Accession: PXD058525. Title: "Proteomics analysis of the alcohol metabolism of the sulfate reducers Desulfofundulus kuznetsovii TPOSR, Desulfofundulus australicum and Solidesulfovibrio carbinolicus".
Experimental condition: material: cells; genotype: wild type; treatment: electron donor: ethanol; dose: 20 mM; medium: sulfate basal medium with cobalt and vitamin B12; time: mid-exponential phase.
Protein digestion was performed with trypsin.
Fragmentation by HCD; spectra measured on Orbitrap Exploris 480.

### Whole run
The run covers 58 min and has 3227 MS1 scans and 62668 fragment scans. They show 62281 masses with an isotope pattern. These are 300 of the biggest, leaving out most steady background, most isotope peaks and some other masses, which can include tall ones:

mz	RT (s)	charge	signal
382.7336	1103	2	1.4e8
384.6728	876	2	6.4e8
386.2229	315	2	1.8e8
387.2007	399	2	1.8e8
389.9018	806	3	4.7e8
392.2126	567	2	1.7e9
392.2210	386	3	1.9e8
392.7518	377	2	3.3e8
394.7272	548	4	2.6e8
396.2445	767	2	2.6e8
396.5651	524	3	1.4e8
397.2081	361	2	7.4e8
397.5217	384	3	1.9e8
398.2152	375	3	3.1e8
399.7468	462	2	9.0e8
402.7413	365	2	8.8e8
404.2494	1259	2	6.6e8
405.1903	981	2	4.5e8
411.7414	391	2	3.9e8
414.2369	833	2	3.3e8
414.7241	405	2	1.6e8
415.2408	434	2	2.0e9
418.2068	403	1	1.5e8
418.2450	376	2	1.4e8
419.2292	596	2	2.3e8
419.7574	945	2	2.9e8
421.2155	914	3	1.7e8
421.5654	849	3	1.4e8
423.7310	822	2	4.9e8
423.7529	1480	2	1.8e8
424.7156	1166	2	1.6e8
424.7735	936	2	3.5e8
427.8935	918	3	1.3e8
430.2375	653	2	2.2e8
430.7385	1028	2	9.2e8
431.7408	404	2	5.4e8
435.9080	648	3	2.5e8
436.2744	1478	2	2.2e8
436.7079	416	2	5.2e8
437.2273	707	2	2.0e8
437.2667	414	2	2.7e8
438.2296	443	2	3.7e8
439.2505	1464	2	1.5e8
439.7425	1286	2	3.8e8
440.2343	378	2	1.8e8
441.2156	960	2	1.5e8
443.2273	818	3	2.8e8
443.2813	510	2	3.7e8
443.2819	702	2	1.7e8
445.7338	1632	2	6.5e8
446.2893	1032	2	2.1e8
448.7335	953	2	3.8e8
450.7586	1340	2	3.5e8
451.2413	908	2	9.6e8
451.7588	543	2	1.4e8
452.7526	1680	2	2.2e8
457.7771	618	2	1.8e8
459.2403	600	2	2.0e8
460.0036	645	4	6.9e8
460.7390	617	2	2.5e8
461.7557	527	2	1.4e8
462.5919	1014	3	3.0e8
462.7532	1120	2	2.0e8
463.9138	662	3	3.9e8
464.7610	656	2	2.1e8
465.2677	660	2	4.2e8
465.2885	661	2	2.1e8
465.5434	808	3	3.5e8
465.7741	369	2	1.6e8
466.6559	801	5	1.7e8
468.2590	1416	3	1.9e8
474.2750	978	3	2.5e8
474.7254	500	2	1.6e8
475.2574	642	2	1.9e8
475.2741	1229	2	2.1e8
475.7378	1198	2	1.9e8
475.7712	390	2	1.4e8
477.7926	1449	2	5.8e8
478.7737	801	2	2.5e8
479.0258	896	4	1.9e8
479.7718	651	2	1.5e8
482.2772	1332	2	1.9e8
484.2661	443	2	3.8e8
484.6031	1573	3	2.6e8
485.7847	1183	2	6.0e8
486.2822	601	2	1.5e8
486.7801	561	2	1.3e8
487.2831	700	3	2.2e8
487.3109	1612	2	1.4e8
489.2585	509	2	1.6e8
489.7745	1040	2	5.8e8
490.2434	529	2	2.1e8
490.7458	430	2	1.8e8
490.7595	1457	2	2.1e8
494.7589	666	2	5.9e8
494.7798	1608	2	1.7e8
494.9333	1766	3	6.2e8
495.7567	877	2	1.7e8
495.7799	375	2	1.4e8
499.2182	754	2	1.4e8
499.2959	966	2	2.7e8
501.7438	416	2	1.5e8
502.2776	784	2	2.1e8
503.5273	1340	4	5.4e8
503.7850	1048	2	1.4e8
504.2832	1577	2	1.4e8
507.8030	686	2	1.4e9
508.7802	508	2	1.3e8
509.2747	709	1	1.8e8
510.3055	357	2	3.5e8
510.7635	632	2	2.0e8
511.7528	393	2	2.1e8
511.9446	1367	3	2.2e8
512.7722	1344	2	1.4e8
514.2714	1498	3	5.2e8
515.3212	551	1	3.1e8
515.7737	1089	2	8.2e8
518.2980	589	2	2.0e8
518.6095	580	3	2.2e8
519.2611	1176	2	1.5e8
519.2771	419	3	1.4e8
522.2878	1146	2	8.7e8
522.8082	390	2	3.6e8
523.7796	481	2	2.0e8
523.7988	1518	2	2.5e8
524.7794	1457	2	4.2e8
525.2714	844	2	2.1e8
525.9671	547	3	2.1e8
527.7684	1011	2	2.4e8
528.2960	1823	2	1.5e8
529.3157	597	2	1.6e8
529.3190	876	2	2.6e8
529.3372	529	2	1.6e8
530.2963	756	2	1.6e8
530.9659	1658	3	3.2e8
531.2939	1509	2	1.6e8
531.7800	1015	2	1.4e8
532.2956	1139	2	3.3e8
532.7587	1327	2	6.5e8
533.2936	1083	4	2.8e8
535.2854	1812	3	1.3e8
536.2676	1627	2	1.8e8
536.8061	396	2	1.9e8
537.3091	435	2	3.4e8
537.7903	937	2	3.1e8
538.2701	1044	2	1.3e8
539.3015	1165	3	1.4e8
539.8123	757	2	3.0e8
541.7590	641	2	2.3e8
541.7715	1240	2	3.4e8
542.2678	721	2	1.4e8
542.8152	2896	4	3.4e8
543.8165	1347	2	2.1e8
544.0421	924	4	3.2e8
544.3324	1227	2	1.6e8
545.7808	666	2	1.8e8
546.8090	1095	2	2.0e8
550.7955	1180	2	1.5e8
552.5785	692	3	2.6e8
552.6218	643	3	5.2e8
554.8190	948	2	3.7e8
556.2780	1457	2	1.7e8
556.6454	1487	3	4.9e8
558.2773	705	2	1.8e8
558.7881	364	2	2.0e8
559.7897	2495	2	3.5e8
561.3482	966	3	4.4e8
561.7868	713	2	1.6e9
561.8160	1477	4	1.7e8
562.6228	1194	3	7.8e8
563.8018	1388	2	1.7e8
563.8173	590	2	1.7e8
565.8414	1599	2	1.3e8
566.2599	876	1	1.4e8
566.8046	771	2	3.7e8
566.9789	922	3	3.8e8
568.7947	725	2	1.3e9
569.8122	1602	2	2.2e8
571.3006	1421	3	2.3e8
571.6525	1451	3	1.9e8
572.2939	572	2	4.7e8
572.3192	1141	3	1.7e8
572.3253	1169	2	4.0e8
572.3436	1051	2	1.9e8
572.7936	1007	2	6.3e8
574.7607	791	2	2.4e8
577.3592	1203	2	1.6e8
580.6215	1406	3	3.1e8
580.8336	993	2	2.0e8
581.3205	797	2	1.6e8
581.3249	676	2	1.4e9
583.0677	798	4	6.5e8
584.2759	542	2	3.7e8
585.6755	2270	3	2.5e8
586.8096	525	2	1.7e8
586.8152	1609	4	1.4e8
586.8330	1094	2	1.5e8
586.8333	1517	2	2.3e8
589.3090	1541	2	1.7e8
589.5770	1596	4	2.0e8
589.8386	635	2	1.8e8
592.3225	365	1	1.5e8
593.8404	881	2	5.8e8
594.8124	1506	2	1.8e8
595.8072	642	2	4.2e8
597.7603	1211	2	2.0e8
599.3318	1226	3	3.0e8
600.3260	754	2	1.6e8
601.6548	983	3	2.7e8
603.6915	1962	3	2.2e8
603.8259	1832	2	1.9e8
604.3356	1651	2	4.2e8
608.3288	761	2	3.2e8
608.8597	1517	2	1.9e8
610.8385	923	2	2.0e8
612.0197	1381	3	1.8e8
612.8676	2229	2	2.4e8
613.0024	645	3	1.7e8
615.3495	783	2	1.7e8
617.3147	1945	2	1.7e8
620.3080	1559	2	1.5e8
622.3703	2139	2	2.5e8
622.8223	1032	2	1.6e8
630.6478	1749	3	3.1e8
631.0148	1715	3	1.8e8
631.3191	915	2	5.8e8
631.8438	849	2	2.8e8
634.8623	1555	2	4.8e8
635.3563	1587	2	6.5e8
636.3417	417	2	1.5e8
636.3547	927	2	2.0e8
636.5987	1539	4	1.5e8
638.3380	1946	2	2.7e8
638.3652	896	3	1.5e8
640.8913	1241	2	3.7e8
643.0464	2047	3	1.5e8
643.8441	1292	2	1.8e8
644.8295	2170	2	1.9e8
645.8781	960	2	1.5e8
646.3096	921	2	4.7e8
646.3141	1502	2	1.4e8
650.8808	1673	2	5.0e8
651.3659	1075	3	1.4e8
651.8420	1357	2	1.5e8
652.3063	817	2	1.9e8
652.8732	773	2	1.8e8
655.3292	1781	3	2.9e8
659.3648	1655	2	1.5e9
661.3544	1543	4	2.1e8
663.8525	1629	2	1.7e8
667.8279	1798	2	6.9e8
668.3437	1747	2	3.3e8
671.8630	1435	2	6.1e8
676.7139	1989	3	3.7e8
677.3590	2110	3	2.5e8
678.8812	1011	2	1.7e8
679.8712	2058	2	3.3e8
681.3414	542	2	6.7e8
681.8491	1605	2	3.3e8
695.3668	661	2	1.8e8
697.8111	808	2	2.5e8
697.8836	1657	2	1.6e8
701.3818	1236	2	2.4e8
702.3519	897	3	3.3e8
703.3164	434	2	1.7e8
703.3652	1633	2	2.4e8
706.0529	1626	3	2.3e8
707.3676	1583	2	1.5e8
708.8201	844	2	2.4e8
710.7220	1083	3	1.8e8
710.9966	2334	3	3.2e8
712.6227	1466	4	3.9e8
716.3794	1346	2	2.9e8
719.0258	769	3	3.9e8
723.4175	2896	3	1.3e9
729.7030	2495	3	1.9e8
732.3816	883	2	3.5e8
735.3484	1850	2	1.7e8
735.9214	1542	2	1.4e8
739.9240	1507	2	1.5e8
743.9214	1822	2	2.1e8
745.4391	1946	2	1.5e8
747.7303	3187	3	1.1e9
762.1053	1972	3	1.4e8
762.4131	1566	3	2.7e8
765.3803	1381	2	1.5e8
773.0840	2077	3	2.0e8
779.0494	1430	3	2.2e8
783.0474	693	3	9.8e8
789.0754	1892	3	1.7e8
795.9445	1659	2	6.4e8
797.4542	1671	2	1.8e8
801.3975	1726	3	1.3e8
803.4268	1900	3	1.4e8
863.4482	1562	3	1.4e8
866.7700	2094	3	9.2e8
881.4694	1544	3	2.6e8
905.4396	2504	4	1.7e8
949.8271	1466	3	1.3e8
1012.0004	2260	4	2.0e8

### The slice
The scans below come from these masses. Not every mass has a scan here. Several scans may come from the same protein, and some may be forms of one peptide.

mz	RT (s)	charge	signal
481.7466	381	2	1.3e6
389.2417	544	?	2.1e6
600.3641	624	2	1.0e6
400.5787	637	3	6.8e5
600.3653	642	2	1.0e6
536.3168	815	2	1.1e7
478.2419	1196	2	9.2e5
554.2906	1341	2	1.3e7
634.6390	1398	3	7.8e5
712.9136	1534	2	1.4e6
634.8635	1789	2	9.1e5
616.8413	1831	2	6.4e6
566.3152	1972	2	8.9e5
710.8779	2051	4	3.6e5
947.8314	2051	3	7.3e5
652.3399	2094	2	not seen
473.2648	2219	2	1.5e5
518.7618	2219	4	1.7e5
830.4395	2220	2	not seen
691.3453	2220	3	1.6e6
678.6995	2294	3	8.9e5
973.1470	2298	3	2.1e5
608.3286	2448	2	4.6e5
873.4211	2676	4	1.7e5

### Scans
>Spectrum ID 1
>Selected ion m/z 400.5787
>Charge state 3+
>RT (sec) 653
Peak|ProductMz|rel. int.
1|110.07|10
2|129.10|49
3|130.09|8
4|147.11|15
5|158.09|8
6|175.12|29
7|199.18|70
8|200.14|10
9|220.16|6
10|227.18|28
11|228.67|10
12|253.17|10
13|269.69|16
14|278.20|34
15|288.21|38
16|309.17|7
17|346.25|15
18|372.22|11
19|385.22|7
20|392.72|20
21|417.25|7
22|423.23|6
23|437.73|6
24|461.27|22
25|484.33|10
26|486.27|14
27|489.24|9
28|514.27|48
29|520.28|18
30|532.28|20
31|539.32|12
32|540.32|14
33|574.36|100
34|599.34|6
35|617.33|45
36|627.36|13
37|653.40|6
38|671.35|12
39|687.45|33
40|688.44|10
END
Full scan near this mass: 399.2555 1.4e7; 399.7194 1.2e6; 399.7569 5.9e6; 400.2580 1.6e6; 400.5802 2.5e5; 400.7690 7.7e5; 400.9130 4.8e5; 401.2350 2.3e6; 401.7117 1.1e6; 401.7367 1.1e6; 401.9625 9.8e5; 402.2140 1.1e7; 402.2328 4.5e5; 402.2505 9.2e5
Interpreted peaks:
- b2^2, 129.10
- y1-NH3, 130.09
- y1, 147.11
- y5^2, 309.17
- y3, 423.23
- b4, 484.33
- y4, 520.28
- y5, 617.33
Matches:
1. KKQVVPPFEK (prob. 0.99)
Protein: inorganic diphosphatase (C3Y92_11915, A0A4P6HRG7, Solidesulfovibrio carbinolicus)

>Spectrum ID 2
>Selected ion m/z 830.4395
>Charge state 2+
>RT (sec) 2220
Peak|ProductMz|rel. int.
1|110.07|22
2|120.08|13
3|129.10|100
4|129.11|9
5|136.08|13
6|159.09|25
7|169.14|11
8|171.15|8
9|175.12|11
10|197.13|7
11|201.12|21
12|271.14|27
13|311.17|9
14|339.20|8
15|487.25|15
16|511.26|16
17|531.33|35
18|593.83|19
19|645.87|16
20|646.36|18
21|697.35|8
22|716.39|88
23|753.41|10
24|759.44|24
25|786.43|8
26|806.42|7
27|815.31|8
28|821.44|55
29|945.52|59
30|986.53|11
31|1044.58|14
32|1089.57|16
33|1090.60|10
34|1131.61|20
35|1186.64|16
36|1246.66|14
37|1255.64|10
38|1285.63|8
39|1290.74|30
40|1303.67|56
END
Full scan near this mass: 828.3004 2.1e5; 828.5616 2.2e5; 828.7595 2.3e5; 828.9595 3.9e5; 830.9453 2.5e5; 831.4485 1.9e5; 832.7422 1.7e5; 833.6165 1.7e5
Interpreted peaks:
- imm. R, 129.11
- imm. W, 159.09
- y1, 175.12
- a2, 201.12
- b3-H2O, 339.20
- b5-H2O, 511.26
- y5, 531.33
- y6, 646.36
- b7-H2O, 697.35
- y13^2, 716.39
- y7, 759.44
- precursor-H2O^2, 821.44
- y8, 945.52
- y9, 1044.58
- y10, 1131.61
- y11, 1246.66
- b12, 1285.63
- y12, 1303.67
Matches:
1. EVKGDSVWLDGVLSR (prob. 0.99)
Protein: inorganic diphosphatase (C3Y92_11915, A0A4P6HRG7, Solidesulfovibrio carbinolicus)

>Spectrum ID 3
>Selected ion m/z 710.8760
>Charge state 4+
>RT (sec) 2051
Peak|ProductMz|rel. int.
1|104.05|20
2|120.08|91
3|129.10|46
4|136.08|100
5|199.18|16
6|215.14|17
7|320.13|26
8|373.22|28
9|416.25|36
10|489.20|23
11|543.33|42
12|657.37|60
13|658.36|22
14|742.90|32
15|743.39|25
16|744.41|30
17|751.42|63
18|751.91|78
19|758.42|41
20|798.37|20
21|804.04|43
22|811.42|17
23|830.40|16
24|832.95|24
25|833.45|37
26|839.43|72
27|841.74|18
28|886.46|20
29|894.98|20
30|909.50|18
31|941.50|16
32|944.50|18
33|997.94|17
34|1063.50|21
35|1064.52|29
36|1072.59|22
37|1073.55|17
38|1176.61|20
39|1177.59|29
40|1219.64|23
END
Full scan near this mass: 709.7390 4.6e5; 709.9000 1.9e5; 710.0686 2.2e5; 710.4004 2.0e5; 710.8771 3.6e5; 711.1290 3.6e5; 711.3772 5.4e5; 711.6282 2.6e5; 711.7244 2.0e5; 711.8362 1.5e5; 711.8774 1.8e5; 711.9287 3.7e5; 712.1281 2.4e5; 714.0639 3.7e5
Interpreted peaks:
- imm. F, 120.08
- imm. Y, 136.08
- internal-IT, 215.14
- y3, 373.22
- internal-PEFD, 489.20
- y5, 543.33
- y6, 657.37
- y14-NH3^2, 742.90
- y14^2, 751.42
- y14^2 13C, 751.91
- y7, 758.42
- b14^2, 811.42
- y15^2, 832.95
- y15^2 13C, 833.45
- b9, 1063.50
- y10, 1072.59
- b10, 1176.61
- y11, 1219.64
Matches:
1. EKVFPEFDALYPGKFTNVTNGITPR (prob. 0.85)
2. another sequence or form (prob. 0.15)
Protein: Alpha-1,4 glucan phosphorylase (C3Y92_00230, A0A4V0YQB8, Solidesulfovibrio carbinolicus)

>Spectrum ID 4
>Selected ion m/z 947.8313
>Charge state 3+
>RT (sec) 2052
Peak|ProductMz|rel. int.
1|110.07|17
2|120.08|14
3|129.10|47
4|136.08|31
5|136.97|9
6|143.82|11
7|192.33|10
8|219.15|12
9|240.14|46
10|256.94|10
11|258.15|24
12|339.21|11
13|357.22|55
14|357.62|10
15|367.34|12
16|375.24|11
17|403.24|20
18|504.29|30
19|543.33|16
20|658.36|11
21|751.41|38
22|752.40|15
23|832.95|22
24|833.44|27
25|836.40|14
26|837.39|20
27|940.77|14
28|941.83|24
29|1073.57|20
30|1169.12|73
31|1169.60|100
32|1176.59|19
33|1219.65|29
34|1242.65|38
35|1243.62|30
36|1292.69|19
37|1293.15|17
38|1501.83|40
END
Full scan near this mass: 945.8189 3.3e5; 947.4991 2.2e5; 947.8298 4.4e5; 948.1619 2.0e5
Interpreted peaks:
- imm. F, 120.08
- imm. Y, 136.08
- b2-H2O, 240.14
- b2, 258.15
- b3-H2O, 339.21
- b3, 357.22
- b4, 504.29
- y5, 543.33
- y14^2, 751.41
- y15^2, 832.95
- precursor-NH3^3, 941.83
- y21^2, 1169.12
- b21-NH3^2, 1169.60
- b10, 1176.59
- y11, 1219.65
- y22^2, 1242.65
- y14, 1501.83
Matches:
1. EKVFPEFDALYPGKFTNVTNGITPR as its M+1 isotope (prob. 0.90)
Protein: Alpha-1,4 glucan phosphorylase (C3Y92_00230, A0A4V0YQB8, Solidesulfovibrio carbinolicus)

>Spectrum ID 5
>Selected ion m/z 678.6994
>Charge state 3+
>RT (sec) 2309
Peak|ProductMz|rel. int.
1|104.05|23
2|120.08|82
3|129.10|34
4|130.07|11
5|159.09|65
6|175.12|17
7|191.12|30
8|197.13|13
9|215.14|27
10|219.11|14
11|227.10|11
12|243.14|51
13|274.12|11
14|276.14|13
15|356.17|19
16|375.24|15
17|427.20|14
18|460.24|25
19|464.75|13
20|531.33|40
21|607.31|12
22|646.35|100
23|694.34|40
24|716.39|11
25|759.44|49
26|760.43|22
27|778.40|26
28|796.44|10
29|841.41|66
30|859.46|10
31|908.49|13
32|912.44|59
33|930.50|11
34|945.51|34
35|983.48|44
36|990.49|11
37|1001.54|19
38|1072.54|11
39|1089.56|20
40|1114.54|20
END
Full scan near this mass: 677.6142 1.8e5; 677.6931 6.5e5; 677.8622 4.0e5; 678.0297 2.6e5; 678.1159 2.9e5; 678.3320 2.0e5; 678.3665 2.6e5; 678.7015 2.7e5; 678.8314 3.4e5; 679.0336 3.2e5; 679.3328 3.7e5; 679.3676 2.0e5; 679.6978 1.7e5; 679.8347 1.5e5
Relative to scan 2, this peptide measures about 374.21 Da heavier. Shared peaks include scan 2's y1, y5, y6, y7, y8 and y13^2.
Interpreted peaks:
- imm. F, 120.08
- imm. W, 159.09
- y1, 175.12
- a2, 191.12
- b2, 219.11
- b3, 276.14
- y3, 375.24
- y8-NH3^2, 464.75
- y5, 531.33
- y6, 646.35
- y13^2, 716.39
- y7, 759.44
- y17^2, 908.49
- y8, 945.51
- b10, 990.49
- b11-NH3, 1072.54
- b11, 1089.56
Matches:
1. AFGVEVKGDSVWLDGVLSR (prob. 0.99)
Protein: inorganic diphosphatase (C3Y92_11915, A0A4P6HRG7, Solidesulfovibrio carbinolicus)
Likely co-fragmented peptide: ELMAAFSFPGMR [z=2] - b2 243.14, y4 460.24, y5 607.31, y6 694.34, y7 841.41, y8 912.44, y9 983.48

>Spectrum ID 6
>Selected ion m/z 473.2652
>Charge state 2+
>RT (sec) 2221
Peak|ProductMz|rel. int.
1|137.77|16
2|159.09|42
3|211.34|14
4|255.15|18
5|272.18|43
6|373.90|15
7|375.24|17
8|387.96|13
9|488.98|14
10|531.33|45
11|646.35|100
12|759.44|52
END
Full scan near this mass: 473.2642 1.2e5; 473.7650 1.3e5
Against scan 2, this peptide measures about 714.35 Da lighter. The peaks in common include that scan's y5, y6 and y7.
Interpreted peaks:
- imm. W, 159.09
- a2, 272.18
- y3, 375.24
- y5, 531.33
- y6, 646.35
- y7, 759.44
Matches:
1. WLDGVLSR (prob. 0.99)
Protein: inorganic diphosphatase (C3Y92_11915, A0A4P6HRG7, Solidesulfovibrio carbinolicus)

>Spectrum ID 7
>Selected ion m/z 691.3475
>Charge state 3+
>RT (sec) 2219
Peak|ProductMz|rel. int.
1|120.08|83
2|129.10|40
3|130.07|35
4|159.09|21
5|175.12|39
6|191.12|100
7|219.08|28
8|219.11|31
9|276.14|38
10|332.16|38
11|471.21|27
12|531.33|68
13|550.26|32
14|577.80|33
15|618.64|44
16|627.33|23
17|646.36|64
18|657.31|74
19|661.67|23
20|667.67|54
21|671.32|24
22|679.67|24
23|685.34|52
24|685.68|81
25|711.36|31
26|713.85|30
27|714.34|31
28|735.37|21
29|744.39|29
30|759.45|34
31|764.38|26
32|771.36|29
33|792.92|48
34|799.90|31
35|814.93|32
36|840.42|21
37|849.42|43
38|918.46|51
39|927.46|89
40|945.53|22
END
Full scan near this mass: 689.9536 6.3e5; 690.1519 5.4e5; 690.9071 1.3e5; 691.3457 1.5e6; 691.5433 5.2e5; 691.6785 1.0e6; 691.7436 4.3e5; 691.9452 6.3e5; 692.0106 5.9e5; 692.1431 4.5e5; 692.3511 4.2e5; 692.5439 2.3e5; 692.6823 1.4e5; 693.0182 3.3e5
Relative to scan 5, the neutral mass is about 37.94 Da heavier. The peaks in common include scan 5's b2, b3, y1, y5, y6, y7 and y8. Moved by the same mass, divided by the ion's charge: that scan's y13^2 to 735.37, y17^2 to 927.46.
Interpreted peaks:
- imm. F, 120.08
- imm. W, 159.09
- y1, 175.12
- a2, 191.12
- b2, 219.11
- b3, 276.14
- b9^2, 471.21
- y5, 531.33
- y6, 646.36
- b12^2, 657.31
- y18^3, 667.67
- y12^2, 671.32
- precursor-H2O^3, 685.34
- precursor-NH3^3, 685.68
- b13^2, 713.85
- b13^2 13C, 714.34
- y13^2, 735.37
- y7, 759.45
- b14^2, 771.36
- y15-H2O^2, 840.42
- b16^2, 849.42
- y17-H2O^2, 918.46
- y17^2, 927.46
- y8, 945.53
Matches:
1. AFGVEVKGDSVWLDGVLSR plus a potassium ion in place of a proton (+37.956 Da), site not determined (prob. 0.90)
Protein: inorganic diphosphatase (C3Y92_11915, A0A4P6HRG7, Solidesulfovibrio carbinolicus)

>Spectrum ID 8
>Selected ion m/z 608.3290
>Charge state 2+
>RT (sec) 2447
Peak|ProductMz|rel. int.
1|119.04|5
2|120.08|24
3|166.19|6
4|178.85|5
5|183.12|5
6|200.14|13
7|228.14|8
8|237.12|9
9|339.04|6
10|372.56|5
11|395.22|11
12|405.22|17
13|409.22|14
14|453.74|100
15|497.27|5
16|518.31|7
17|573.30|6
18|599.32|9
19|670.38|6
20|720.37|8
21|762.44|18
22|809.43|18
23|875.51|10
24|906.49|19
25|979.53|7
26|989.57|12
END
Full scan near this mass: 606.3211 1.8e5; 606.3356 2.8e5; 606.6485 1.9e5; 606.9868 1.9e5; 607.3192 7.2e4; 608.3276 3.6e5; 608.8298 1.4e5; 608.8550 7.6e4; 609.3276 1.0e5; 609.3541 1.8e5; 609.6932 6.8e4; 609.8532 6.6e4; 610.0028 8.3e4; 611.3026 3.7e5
Interpreted peaks:
- imm. F, 120.08
- a2, 183.12
- internal-KA, 200.14
- y2, 237.12
- y7^2, 405.22
- y8^2, 453.74
- internal-PFEKA, 573.30
- precursor-H2O^2, 599.32
- y7, 809.43
- y8, 906.49
- b9, 979.53
Matches:
1. [Gln->pyro-Glu]-QVVPPFEKAFA (prob. 0.90)
Protein: inorganic diphosphatase (C3Y92_11915, A0A4P6HRG7, Solidesulfovibrio carbinolicus)

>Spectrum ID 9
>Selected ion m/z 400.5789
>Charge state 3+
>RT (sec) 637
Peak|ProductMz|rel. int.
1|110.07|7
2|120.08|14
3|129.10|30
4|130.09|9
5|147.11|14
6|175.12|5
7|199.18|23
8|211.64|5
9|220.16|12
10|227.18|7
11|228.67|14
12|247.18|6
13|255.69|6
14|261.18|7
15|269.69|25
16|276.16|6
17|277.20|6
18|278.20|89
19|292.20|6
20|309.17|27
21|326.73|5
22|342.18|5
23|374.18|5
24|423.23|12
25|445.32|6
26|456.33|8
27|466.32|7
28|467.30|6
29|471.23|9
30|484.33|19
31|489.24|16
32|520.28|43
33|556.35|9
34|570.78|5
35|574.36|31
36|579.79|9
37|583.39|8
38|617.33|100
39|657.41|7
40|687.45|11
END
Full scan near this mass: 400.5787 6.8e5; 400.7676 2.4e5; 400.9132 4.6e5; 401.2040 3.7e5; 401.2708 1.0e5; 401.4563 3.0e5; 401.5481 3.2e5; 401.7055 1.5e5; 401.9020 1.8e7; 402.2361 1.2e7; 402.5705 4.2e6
Same precursor as scan 1 and at about the same time. Recurring here: scan 1's b2^2, b4, y1, y3, y4, y5 and y5^2.
Interpreted peaks:
- imm. F, 120.08
- b2^2, 129.10
- y1-NH3, 130.09
- y1, 147.11
- y2, 276.16
- b5^2, 292.20
- y5^2, 309.17
- internal-PPF, 342.18
- internal-PFE, 374.18
- y3, 423.23
- a4, 456.33
- b4-H2O, 466.32
- b4-NH3, 467.30
- internal-PPFE, 471.23
- b4, 484.33
- y4, 520.28
- b5, 583.39
- y5, 617.33
Matches:
1. KKQVVPPFEK (prob. 0.99)
Protein: inorganic diphosphatase (C3Y92_11915, A0A4P6HRG7, Solidesulfovibrio carbinolicus)

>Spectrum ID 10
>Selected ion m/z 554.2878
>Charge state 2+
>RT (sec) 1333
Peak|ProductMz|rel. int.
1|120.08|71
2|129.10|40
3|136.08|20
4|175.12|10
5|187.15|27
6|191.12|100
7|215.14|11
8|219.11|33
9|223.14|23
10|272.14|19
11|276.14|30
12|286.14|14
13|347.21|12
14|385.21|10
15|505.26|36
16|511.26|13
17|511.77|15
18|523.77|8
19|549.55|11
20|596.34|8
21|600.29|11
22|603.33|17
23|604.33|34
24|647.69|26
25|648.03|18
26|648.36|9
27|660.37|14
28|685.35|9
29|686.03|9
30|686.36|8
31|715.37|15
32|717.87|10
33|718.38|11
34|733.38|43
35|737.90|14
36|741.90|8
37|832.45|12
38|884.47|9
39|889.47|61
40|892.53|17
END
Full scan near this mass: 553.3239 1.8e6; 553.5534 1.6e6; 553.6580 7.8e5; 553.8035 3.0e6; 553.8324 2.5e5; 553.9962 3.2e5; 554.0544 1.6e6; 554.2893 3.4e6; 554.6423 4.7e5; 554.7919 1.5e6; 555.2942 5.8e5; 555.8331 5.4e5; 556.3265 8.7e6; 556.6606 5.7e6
Interpreted peaks:
- imm. F, 120.08
- a2, 191.12
- b2, 219.11
- b3, 276.14
- internal-GVE, 286.14
- internal-GVEV, 385.21
- y5, 505.26
- y6, 604.33
- y7-H2O, 715.37
- y7, 733.38
- y8, 832.45
- y9, 889.47
Matches:
1. AFGVEVKGDSV (prob. 0.90)
Protein: inorganic diphosphatase (C3Y92_11915, A0A4P6HRG7, Solidesulfovibrio carbinolicus)

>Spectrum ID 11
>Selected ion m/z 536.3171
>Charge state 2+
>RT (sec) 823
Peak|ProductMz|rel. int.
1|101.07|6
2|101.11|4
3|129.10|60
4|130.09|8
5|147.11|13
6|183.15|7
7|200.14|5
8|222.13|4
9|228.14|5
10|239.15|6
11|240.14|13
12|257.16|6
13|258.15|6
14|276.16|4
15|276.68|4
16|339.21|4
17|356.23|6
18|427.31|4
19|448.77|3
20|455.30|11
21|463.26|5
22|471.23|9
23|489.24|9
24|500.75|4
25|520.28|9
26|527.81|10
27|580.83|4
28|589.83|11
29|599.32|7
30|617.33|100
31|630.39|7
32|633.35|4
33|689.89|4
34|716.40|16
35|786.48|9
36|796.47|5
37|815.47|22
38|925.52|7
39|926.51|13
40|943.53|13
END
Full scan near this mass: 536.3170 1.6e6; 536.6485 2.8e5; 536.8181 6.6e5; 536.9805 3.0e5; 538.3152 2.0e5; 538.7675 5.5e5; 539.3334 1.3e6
Compared with scan 1, this peptide measures about 128.09 Da lighter. The peaks in common include that scan's y1, y4 and y5. Shifted by that mass: that scan's b4 to 356.23 (b3 here).
Interpreted peaks:
- imm. Q, 101.07
- a1, 101.11
- y1-H2O, 129.10
- y1-NH3, 130.09
- y1, 147.11
- internal-QV-CO, 200.14
- internal-QV, 228.14
- b2-H2O, 239.15
- b2-NH3, 240.14
- b2, 257.16
- y2-H2O, 258.15
- y2, 276.16
- b5^2, 276.68
- b3-NH3, 339.21
- b3, 356.23
- a4, 427.31
- b4, 455.30
- b8^2, 463.26
- internal-PPFE, 471.23
- y4, 520.28
- precursor-NH3^2, 527.81
- y5-H2O, 599.32
- y5, 617.33
- y6, 716.40
- b7, 796.47
- y7, 815.47
- b8, 925.52
- y8-NH3, 926.51
- y8, 943.53
Matches:
1. KQVVPPFEK (prob. 0.99)
Protein: inorganic diphosphatase (C3Y92_11915, A0A4P6HRG7, Solidesulfovibrio carbinolicus)

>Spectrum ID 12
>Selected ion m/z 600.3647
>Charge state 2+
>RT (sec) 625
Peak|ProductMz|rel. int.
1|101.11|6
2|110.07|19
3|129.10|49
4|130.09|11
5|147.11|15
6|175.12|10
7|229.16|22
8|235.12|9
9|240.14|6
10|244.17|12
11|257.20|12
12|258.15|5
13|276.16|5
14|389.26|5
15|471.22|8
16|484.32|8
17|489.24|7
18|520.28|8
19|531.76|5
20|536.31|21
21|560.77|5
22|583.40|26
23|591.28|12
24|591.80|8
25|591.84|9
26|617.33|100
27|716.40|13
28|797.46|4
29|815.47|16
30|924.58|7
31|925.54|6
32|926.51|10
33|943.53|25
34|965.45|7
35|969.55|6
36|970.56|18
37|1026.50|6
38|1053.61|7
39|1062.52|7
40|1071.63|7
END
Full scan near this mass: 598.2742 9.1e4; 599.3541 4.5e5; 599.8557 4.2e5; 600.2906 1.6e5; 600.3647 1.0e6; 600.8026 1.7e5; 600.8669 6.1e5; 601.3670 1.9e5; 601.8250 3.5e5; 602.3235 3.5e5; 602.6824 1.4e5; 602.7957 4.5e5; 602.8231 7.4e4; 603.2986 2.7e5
Same neutral mass as scan 9, in a different charge state and at about the same time. Shared peaks include scan 9's b4, b5, y1, y2, y4 and y5.
Interpreted peaks:
- a1, 101.11
- y1-H2O, 129.10
- y1-NH3, 130.09
- y1, 147.11
- b2, 257.20
- y2-H2O, 258.15
- y2, 276.16
- b7^2, 389.26
- internal-PPFE, 471.22
- b4, 484.32
- y4, 520.28
- y9^2, 536.31
- b5, 583.40
- precursor-NH3^2, 591.84
- y5, 617.33
- y6, 716.40
- y7-H2O, 797.46
- y7, 815.47
- b8, 924.58
- y8-H2O, 925.54
- y8-NH3, 926.51
- y8, 943.53
- b9, 1053.61
- y9, 1071.63
Matches:
1. KKQVVPPFEK (prob. 0.99)
Protein: inorganic diphosphatase (C3Y92_11915, A0A4P6HRG7, Solidesulfovibrio carbinolicus)

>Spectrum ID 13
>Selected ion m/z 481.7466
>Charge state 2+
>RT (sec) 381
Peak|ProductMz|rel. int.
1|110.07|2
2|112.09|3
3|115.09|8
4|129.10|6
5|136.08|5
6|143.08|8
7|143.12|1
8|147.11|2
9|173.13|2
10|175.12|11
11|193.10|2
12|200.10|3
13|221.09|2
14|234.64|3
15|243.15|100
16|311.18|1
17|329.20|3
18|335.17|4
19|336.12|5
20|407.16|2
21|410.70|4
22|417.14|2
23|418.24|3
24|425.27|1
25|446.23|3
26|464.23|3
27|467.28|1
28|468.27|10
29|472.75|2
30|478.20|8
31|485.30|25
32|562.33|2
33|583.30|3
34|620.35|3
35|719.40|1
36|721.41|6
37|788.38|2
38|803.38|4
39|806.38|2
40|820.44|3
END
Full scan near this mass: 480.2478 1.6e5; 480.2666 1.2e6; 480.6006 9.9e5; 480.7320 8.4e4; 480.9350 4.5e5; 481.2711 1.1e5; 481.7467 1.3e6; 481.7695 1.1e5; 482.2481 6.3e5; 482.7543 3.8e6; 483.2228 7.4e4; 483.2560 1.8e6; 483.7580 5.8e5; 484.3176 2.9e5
Interpreted peaks:
- imm. R-NH3, 112.09
- a2, 115.09
- imm. Y, 136.08
- b2, 143.08
- y1, 175.12
- internal-GY-CO, 193.10
- b3, 200.10
- internal-GY, 221.09
- y4-NH3^2, 234.64
- y4^2, 243.15
- internal-PGR, 311.18
- internal-GYD, 336.12
- internal-AGYD, 407.16
- y8^2, 446.23
- y4-H2O, 467.28
- y4-NH3, 468.27
- precursor-H2O^2, 472.75
- b5, 478.20
- y4, 485.30
- y5-NH3, 583.30
- y7-NH3, 803.38
Matches:
1. AAGYDPGRR (prob. 0.98)
Protein: Alpha-1,4 glucan phosphorylase (C3Y92_00230, A0A4V0YQB8, Solidesulfovibrio carbinolicus)

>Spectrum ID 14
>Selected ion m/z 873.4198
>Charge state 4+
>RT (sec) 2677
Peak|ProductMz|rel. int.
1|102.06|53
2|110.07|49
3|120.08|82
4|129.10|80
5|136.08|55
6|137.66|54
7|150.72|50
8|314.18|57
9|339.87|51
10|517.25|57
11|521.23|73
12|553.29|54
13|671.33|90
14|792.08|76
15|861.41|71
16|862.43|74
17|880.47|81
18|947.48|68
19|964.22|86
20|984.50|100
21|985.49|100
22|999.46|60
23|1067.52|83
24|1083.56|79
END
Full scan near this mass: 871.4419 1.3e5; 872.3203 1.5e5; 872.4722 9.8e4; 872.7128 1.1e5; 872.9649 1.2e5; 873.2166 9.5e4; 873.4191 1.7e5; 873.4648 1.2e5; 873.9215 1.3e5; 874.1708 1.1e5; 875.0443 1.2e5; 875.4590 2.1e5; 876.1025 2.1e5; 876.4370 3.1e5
Interpreted peaks: nothing assigned
Matches: no confident match

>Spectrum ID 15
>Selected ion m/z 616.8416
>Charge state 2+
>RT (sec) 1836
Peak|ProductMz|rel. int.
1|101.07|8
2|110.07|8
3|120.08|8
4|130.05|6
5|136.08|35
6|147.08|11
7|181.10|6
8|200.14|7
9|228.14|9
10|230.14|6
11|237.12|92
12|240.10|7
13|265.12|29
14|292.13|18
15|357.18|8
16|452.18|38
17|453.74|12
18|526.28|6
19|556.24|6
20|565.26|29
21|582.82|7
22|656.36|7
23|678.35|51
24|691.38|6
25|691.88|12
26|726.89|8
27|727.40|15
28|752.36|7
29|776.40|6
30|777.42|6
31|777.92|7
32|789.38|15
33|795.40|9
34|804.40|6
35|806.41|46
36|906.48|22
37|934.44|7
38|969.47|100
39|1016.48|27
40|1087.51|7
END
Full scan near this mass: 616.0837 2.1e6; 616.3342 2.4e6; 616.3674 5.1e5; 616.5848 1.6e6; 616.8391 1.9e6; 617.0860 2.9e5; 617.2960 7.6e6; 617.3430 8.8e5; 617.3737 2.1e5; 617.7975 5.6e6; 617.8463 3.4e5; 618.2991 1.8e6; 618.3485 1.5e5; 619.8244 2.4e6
Compared with scan 8, the neutral mass is about 17.03 Da heavier. Shared peaks include scan 8's y2, y8 and y8^2.
Interpreted peaks:
- a1, 101.07
- imm. F, 120.08
- a2, 200.14
- b2, 228.14
- y2, 237.12
- y8^2, 453.74
- y8, 906.48
Matches:
1. QVVPPFEKAFA (prob. 0.90)
Protein: inorganic diphosphatase (C3Y92_11915, A0A4P6HRG7, Solidesulfovibrio carbinolicus)

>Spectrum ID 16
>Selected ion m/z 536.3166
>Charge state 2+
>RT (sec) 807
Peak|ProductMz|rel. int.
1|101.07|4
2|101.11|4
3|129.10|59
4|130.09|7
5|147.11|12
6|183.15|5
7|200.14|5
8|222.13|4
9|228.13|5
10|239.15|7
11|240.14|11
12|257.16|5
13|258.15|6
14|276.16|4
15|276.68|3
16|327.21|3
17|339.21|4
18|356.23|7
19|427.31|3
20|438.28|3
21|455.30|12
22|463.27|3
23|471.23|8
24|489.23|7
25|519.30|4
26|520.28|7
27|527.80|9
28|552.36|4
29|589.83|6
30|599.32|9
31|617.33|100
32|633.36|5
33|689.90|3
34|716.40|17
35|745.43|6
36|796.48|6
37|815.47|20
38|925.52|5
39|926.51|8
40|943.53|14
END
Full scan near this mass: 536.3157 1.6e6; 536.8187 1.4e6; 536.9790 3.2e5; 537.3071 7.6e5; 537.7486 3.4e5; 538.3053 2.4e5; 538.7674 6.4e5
The same precursor as scan 11 and at about the same time. Recurring here: scan 11's b8^2, y1, y2, y4, y5, y6, y7 and y8.
Interpreted peaks:
- imm. Q, 101.07
- a1, 101.11
- y1-H2O, 129.10
- y1-NH3, 130.09
- y1, 147.11
- internal-QV-CO, 200.14
- internal-QV, 228.13
- b2-H2O, 239.15
- b2-NH3, 240.14
- b2, 257.16
- y2-H2O, 258.15
- y2, 276.16
- b5^2, 276.68
- internal-QVV, 327.21
- b3-NH3, 339.21
- b3, 356.23
- a4, 427.31
- b4-NH3, 438.28
- b4, 455.30
- b8^2, 463.27
- internal-PPFE, 471.23
- y4, 520.28
- precursor-NH3^2, 527.80
- b5, 552.36
- y5-H2O, 599.32
- y5, 617.33
- y6, 716.40
- b7, 796.48
- y7, 815.47
- b8, 925.52
- y8-NH3, 926.51
- y8, 943.53
Matches:
1. KQVVPPFEK (prob. 0.99)
Protein: inorganic diphosphatase (C3Y92_11915, A0A4P6HRG7, Solidesulfovibrio carbinolicus)

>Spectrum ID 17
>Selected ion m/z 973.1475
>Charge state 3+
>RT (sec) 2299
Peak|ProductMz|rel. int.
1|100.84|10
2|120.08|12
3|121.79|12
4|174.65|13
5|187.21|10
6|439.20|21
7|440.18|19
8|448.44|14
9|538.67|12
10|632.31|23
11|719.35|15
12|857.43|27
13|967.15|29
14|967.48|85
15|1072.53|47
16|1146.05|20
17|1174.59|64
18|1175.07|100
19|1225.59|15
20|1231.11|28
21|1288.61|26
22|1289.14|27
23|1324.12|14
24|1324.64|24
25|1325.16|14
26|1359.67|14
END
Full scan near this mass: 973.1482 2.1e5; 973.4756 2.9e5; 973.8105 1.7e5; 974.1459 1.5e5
Interpreted peaks:
- imm. F, 120.08
- b5-H2O, 439.20
- b5-NH3, 440.18
- y17^2, 857.43
- precursor-H2O^3, 967.15
- precursor-NH3^3, 967.48
- y21^2, 1072.53
- y22^2, 1146.05
- y24^2, 1231.11
- y25^2, 1288.61
- y26^2, 1324.12
- y27^2, 1359.67
Matches:
1. QAAADLGFSLDDLAEEERDAGLGNGGLGR (prob. 0.90)
Protein: Alpha-1,4 glucan phosphorylase (C3Y92_00230, A0A4V0YQB8, Solidesulfovibrio carbinolicus)

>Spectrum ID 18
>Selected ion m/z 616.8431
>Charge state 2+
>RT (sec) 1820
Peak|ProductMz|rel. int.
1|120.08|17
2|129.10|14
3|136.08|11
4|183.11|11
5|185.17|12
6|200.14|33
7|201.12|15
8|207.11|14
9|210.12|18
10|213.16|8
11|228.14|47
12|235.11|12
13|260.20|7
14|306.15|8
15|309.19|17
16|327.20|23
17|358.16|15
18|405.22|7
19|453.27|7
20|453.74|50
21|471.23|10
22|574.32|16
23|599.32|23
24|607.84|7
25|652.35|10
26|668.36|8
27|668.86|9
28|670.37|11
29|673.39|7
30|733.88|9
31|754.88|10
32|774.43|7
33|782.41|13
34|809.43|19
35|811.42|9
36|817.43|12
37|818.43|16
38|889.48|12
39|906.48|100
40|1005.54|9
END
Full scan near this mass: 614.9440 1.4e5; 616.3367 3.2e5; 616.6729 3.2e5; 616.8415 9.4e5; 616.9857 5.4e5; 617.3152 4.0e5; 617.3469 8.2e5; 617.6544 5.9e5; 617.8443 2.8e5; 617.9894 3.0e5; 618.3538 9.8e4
Same precursor as scan 15 and at about the same time. Shared peaks include scan 15's b2, y8 and y8^2.
Interpreted peaks:
- imm. F, 120.08
- a2, 200.14
- b2-H2O, 210.12
- b2, 228.14
- b3-H2O, 309.19
- b3, 327.20
- y7^2, 405.22
- y8^2, 453.74
- internal-PPFEK, 599.32
- precursor-H2O^2, 607.84
- y7, 809.43
- y8, 906.48
- y9, 1005.54
Matches:
1. QVVPPFEKAFA (prob. 0.90)
Protein: inorganic diphosphatase (C3Y92_11915, A0A4P6HRG7, Solidesulfovibrio carbinolicus)

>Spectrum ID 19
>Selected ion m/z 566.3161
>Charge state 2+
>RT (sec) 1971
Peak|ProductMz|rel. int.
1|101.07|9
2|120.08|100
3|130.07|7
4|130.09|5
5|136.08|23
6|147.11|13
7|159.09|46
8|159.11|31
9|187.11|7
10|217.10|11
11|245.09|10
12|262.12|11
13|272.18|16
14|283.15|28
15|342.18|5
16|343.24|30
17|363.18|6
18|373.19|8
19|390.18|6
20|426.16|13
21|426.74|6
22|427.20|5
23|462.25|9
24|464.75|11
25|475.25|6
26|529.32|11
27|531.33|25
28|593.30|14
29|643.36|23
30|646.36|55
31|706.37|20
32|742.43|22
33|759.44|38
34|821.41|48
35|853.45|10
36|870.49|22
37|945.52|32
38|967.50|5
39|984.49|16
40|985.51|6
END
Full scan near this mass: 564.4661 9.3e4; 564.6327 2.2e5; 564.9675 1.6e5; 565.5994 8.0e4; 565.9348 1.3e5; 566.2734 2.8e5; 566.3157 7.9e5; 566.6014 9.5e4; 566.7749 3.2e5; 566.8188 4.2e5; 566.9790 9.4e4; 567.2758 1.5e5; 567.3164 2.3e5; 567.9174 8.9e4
Against scan 6, this peptide measures about 186.10 Da heavier. The peaks in common include scan 6's y5, y6 and y7.
Interpreted peaks:
- imm. W, 159.09
- a2, 159.11
- b2, 187.11
- b3, 373.19
- y8-NH3^2, 464.75
- y5, 531.33
- y6, 646.36
- y7, 759.44
- y8, 945.52
Matches:
1. SVWLDGVLSR (prob. 0.80)
2. another sequence or form (prob. 0.20)
Protein: inorganic diphosphatase (C3Y92_11915, A0A4P6HRG7, Solidesulfovibrio carbinolicus), if the peptide is right

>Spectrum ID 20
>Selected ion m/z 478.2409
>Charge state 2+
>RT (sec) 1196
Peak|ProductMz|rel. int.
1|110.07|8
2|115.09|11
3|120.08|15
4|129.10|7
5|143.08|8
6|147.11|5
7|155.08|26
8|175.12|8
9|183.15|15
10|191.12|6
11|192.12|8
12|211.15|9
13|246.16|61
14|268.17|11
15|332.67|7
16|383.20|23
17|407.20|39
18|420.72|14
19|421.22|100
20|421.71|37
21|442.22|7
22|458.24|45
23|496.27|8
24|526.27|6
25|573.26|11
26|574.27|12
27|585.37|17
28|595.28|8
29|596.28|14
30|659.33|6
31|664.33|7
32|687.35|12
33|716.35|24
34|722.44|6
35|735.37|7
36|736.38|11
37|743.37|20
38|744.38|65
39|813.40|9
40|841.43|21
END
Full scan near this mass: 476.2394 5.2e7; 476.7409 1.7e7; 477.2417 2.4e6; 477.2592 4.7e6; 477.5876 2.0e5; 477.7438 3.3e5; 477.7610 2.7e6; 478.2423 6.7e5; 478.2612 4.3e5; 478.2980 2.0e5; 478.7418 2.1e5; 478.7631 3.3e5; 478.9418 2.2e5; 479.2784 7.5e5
Interpreted peaks:
- a2, 115.09
- imm. F, 120.08
- y1-H2O, 129.10
- b2, 143.08
- y1, 147.11
- y7^2, 407.20
- b5-H2O, 442.22
- y4, 496.27
- y5, 659.33
- y6, 716.35
- y7, 813.40
Matches:
1. AAPGYFMAK (prob. 0.99)
Protein: Alpha-1,4 glucan phosphorylase (C3Y92_00230, A0A4V0YQB8, Solidesulfovibrio carbinolicus)
Likely co-fragmented peptide: LPGLDPDAR [z=2] - y1 175.12, b2 211.15, y2 246.16, b3 268.17, y4 458.24, y5 573.26, y7 743.37

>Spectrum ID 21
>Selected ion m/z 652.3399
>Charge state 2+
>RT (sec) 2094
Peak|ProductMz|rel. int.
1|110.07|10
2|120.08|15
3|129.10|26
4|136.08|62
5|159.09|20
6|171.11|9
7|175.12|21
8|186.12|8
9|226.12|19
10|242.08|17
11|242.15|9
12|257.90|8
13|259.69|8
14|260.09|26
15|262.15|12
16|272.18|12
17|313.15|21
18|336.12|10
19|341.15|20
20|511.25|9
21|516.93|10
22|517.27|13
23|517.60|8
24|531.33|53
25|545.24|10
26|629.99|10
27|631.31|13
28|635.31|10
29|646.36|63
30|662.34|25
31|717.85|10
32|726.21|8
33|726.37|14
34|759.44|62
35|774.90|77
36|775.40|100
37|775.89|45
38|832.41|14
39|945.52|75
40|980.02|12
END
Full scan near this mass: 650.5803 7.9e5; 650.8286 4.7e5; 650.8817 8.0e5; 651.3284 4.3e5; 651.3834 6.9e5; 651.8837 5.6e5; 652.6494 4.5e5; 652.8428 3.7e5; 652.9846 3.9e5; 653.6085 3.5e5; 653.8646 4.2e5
Against scan 2, this peptide measures about 356.20 Da lighter. Shared peaks include that scan's y1, y5, y6, y7 and y8.
Interpreted peaks:
- imm. W, 159.09
- y1, 175.12
- b3-H2O, 242.08
- b3, 260.09
- y2, 262.15
- b4-H2O, 341.15
- y5, 531.33
- b5, 545.24
- y6, 646.36
- y7, 759.44
- y8, 945.52
Matches:
1. GDSVWLDGVLSR (prob. 0.99)
Protein: inorganic diphosphatase (C3Y92_11915, A0A4P6HRG7, Solidesulfovibrio carbinolicus)

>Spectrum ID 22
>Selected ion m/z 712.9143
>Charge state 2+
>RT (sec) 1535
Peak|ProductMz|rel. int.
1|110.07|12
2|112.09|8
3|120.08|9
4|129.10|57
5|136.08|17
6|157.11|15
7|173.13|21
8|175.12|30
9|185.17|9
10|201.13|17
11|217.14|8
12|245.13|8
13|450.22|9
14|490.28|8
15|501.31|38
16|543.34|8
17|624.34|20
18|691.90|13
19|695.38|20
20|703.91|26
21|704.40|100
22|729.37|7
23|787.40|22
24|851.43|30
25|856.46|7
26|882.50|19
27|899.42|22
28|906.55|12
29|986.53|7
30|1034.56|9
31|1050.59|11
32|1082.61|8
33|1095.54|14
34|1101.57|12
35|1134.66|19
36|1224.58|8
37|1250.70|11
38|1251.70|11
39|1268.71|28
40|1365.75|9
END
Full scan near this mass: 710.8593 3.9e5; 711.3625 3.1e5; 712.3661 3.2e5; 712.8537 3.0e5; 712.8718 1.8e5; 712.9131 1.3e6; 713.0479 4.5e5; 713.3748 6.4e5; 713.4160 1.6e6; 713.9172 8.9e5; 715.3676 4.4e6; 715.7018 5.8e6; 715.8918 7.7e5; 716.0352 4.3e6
Interpreted peaks:
- imm. R-NH3, 112.09
- y1-H2O, 157.11
- y1, 175.12
- y2-NH3, 245.13
- b8^2, 490.28
- precursor-H2O^2, 703.91
- precursor-NH3^2, 704.40
- y8, 856.46
- b7, 882.50
- b9, 1050.59
- y10, 1082.61
- b11, 1250.70
- y11-NH3, 1251.70
- y11, 1268.71
Matches:
1. RWLLQANPALSR (prob. 0.99)
Protein: Alpha-1,4 glucan phosphorylase (C3Y92_00230, A0A4V0YQB8, Solidesulfovibrio carbinolicus)

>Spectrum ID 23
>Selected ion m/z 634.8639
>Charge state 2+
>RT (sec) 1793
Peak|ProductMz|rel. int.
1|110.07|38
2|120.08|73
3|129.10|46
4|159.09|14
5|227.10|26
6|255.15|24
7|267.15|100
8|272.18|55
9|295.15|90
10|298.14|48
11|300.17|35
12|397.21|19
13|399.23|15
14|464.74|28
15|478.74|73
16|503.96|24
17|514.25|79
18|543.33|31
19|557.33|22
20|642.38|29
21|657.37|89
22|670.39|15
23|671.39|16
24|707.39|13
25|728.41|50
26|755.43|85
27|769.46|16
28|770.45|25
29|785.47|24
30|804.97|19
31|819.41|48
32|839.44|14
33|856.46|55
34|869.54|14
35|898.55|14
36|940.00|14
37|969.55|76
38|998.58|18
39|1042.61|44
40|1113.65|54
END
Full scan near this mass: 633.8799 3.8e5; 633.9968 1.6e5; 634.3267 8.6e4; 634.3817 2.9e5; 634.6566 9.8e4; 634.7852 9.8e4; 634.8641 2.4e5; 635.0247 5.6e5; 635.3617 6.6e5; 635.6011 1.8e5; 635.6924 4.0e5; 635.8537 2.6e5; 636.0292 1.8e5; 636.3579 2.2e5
Interpreted peaks:
- imm. W, 159.09
- a2, 272.18
- b2, 300.17
- y5, 543.33
- y6, 657.37
- y7, 728.41
- y8-NH3, 839.44
- y8, 856.46
- y9, 969.55
Matches:
1. WLLQANPALSR (prob. 0.99)
Protein: Alpha-1,4 glucan phosphorylase (C3Y92_00230, A0A4V0YQB8, Solidesulfovibrio carbinolicus)
Likely co-fragmented peptide: FFVPEAVAGSLKPGQSIR [z=3] - b2 295.15, y7 785.47, y8 898.55, y10 1042.61, y11 1113.65

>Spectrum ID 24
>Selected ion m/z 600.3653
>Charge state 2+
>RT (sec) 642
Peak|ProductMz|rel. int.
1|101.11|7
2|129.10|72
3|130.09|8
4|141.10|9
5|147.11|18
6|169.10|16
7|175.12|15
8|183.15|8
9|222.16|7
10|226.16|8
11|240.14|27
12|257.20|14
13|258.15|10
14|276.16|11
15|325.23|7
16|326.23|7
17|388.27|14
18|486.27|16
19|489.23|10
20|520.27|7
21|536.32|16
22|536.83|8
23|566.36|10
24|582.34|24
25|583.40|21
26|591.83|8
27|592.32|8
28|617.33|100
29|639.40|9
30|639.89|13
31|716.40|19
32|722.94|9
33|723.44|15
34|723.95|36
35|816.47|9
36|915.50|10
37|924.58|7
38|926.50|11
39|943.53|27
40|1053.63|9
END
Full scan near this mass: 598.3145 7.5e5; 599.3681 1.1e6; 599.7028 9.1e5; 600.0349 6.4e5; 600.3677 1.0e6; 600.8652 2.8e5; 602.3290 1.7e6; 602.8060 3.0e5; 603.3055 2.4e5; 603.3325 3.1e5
Same neutral mass as scan 9, at another charge and at about the same time. Recurring here: scan 9's b5, y1, y2 and y5.
Interpreted peaks:
- a1, 101.11
- y1-H2O, 129.10
- y1-NH3, 130.09
- y1, 147.11
- b2, 257.20
- y2-H2O, 258.15
- y2, 276.16
- y9^2, 536.32
- b5-NH3, 566.36
- b5, 583.40
- y5, 617.33
- y6, 716.40
- b8, 924.58
- y8-NH3, 926.50
- y8, 943.53
Matches:
1. KKQVVPPFEK (prob. 0.99)
Protein: inorganic diphosphatase (C3Y92_11915, A0A4P6HRG7, Solidesulfovibrio carbinolicus)

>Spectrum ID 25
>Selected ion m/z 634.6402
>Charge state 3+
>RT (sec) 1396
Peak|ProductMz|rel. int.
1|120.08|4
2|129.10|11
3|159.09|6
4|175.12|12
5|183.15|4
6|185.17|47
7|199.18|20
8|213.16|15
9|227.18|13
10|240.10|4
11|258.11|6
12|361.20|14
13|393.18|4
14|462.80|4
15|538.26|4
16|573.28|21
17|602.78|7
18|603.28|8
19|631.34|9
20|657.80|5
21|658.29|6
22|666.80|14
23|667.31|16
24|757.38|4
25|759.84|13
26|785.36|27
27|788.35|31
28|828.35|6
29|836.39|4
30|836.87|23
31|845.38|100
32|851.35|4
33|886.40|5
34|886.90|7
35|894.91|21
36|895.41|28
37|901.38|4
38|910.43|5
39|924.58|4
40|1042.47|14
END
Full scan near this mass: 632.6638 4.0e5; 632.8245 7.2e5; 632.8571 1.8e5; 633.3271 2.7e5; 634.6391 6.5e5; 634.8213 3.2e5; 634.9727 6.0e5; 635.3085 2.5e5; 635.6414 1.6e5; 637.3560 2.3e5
Interpreted peaks:
- imm. W, 159.09
- y1, 175.12
- a2, 185.17
- b2, 213.16
- internal-QE-H2O, 240.10
- internal-QE, 258.11
- y8^2, 538.26
- y9^2, 602.78
- y9^2 13C, 603.28
- y4, 631.34
- y10-H2O^2, 657.80
- y10-NH3^2, 658.29
- y10^2, 666.80
- y10^2 13C, 667.31
- y11^2, 759.84
- y12^2, 788.35
- y13-NH3^2, 836.87
- y13^2, 845.38
- y14-NH3^2, 886.40
- y14-NH3^2 13C, 886.90
- y14^2, 894.91
- y14^2 13C, 895.41
Matches:
1. IVNGWQEEEADNWRR (prob. 0.99)
Protein: Alpha-1,4 glucan phosphorylase (C3Y92_00230, A0A4V0YQB8, Solidesulfovibrio carbinolicus)

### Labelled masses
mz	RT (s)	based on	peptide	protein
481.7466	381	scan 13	AAGYDPGRR	Alpha-1,4 glucan phosphorylase (A0A4V0YQB8)
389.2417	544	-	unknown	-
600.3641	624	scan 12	KKQVVPPFEK	inorganic diphosphatase (A0A4P6HRG7)
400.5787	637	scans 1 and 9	KKQVVPPFEK	inorganic diphosphatase (A0A4P6HRG7)
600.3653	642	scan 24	KKQVVPPFEK	inorganic diphosphatase (A0A4P6HRG7)
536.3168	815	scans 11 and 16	KQVVPPFEK	inorganic diphosphatase (A0A4P6HRG7)
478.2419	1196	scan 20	AAPGYFMAK	Alpha-1,4 glucan phosphorylase (A0A4V0YQB8)
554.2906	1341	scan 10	AFGVEVKGDSV	inorganic diphosphatase (A0A4P6HRG7)
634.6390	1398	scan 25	IVNGWQEEEADNWRR	Alpha-1,4 glucan phosphorylase (A0A4V0YQB8)
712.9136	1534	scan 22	RWLLQANPALSR	Alpha-1,4 glucan phosphorylase (A0A4V0YQB8)
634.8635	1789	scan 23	WLLQANPALSR	Alpha-1,4 glucan phosphorylase (A0A4V0YQB8)
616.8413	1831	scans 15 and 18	QVVPPFEKAFA	inorganic diphosphatase (A0A4P6HRG7)
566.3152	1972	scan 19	SVWLDGVLSR (uncertain)	inorganic diphosphatase (A0A4P6HRG7), if the peptide is right
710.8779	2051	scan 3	EKVFPEFDALYPGKFTNVTNGITPR	Alpha-1,4 glucan phosphorylase (A0A4V0YQB8)
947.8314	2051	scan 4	EKVFPEFDALYPGKFTNVTNGITPR as its M+1 isotope	Alpha-1,4 glucan phosphorylase (A0A4V0YQB8)
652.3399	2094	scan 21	GDSVWLDGVLSR	inorganic diphosphatase (A0A4P6HRG7)
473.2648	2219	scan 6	WLDGVLSR	inorganic diphosphatase (A0A4P6HRG7)
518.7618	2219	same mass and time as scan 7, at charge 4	AFGVEVKGDSVWLDGVLSR + a potassium ion in place of a proton (+37.956 Da) (site open)	inorganic diphosphatase (A0A4P6HRG7)
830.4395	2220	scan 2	EVKGDSVWLDGVLSR	inorganic diphosphatase (A0A4P6HRG7)
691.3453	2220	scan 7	AFGVEVKGDSVWLDGVLSR plus a potassium ion in place of a proton (+37.956 Da), site not determined	inorganic diphosphatase (A0A4P6HRG7)
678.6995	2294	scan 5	AFGVEVKGDSVWLDGVLSR	inorganic diphosphatase (A0A4P6HRG7)
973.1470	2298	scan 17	QAAADLGFSLDDLAEEERDAGLGNGGLGR	Alpha-1,4 glucan phosphorylase (A0A4V0YQB8)
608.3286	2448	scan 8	[Gln->pyro-Glu]-QVVPPFEKAFA	inorganic diphosphatase (A0A4P6HRG7)
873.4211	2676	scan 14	unknown	-

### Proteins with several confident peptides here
- Scans 1, 2, 5, 6, 7, 8, 9, 10, 11, 12, 15, 16, 18, 21 and 24: 8 peptides of inorganic diphosphatase (C3Y92_11915, A0A4P6HRG7, Solidesulfovibrio carbinolicus). These scans cover residues 275-306 of its 306 residues. Scan 19 may belong here too.
- Scans 3, 4, 13, 17, 20, 22, 23 and 25: 7 peptides of Alpha-1,4 glucan phosphorylase (C3Y92_00230, A0A4V0YQB8, Solidesulfovibrio carbinolicus). These scans cover residues 98-126, 158-172, 449-485, 593-601 and 707-715 of its 817 residues.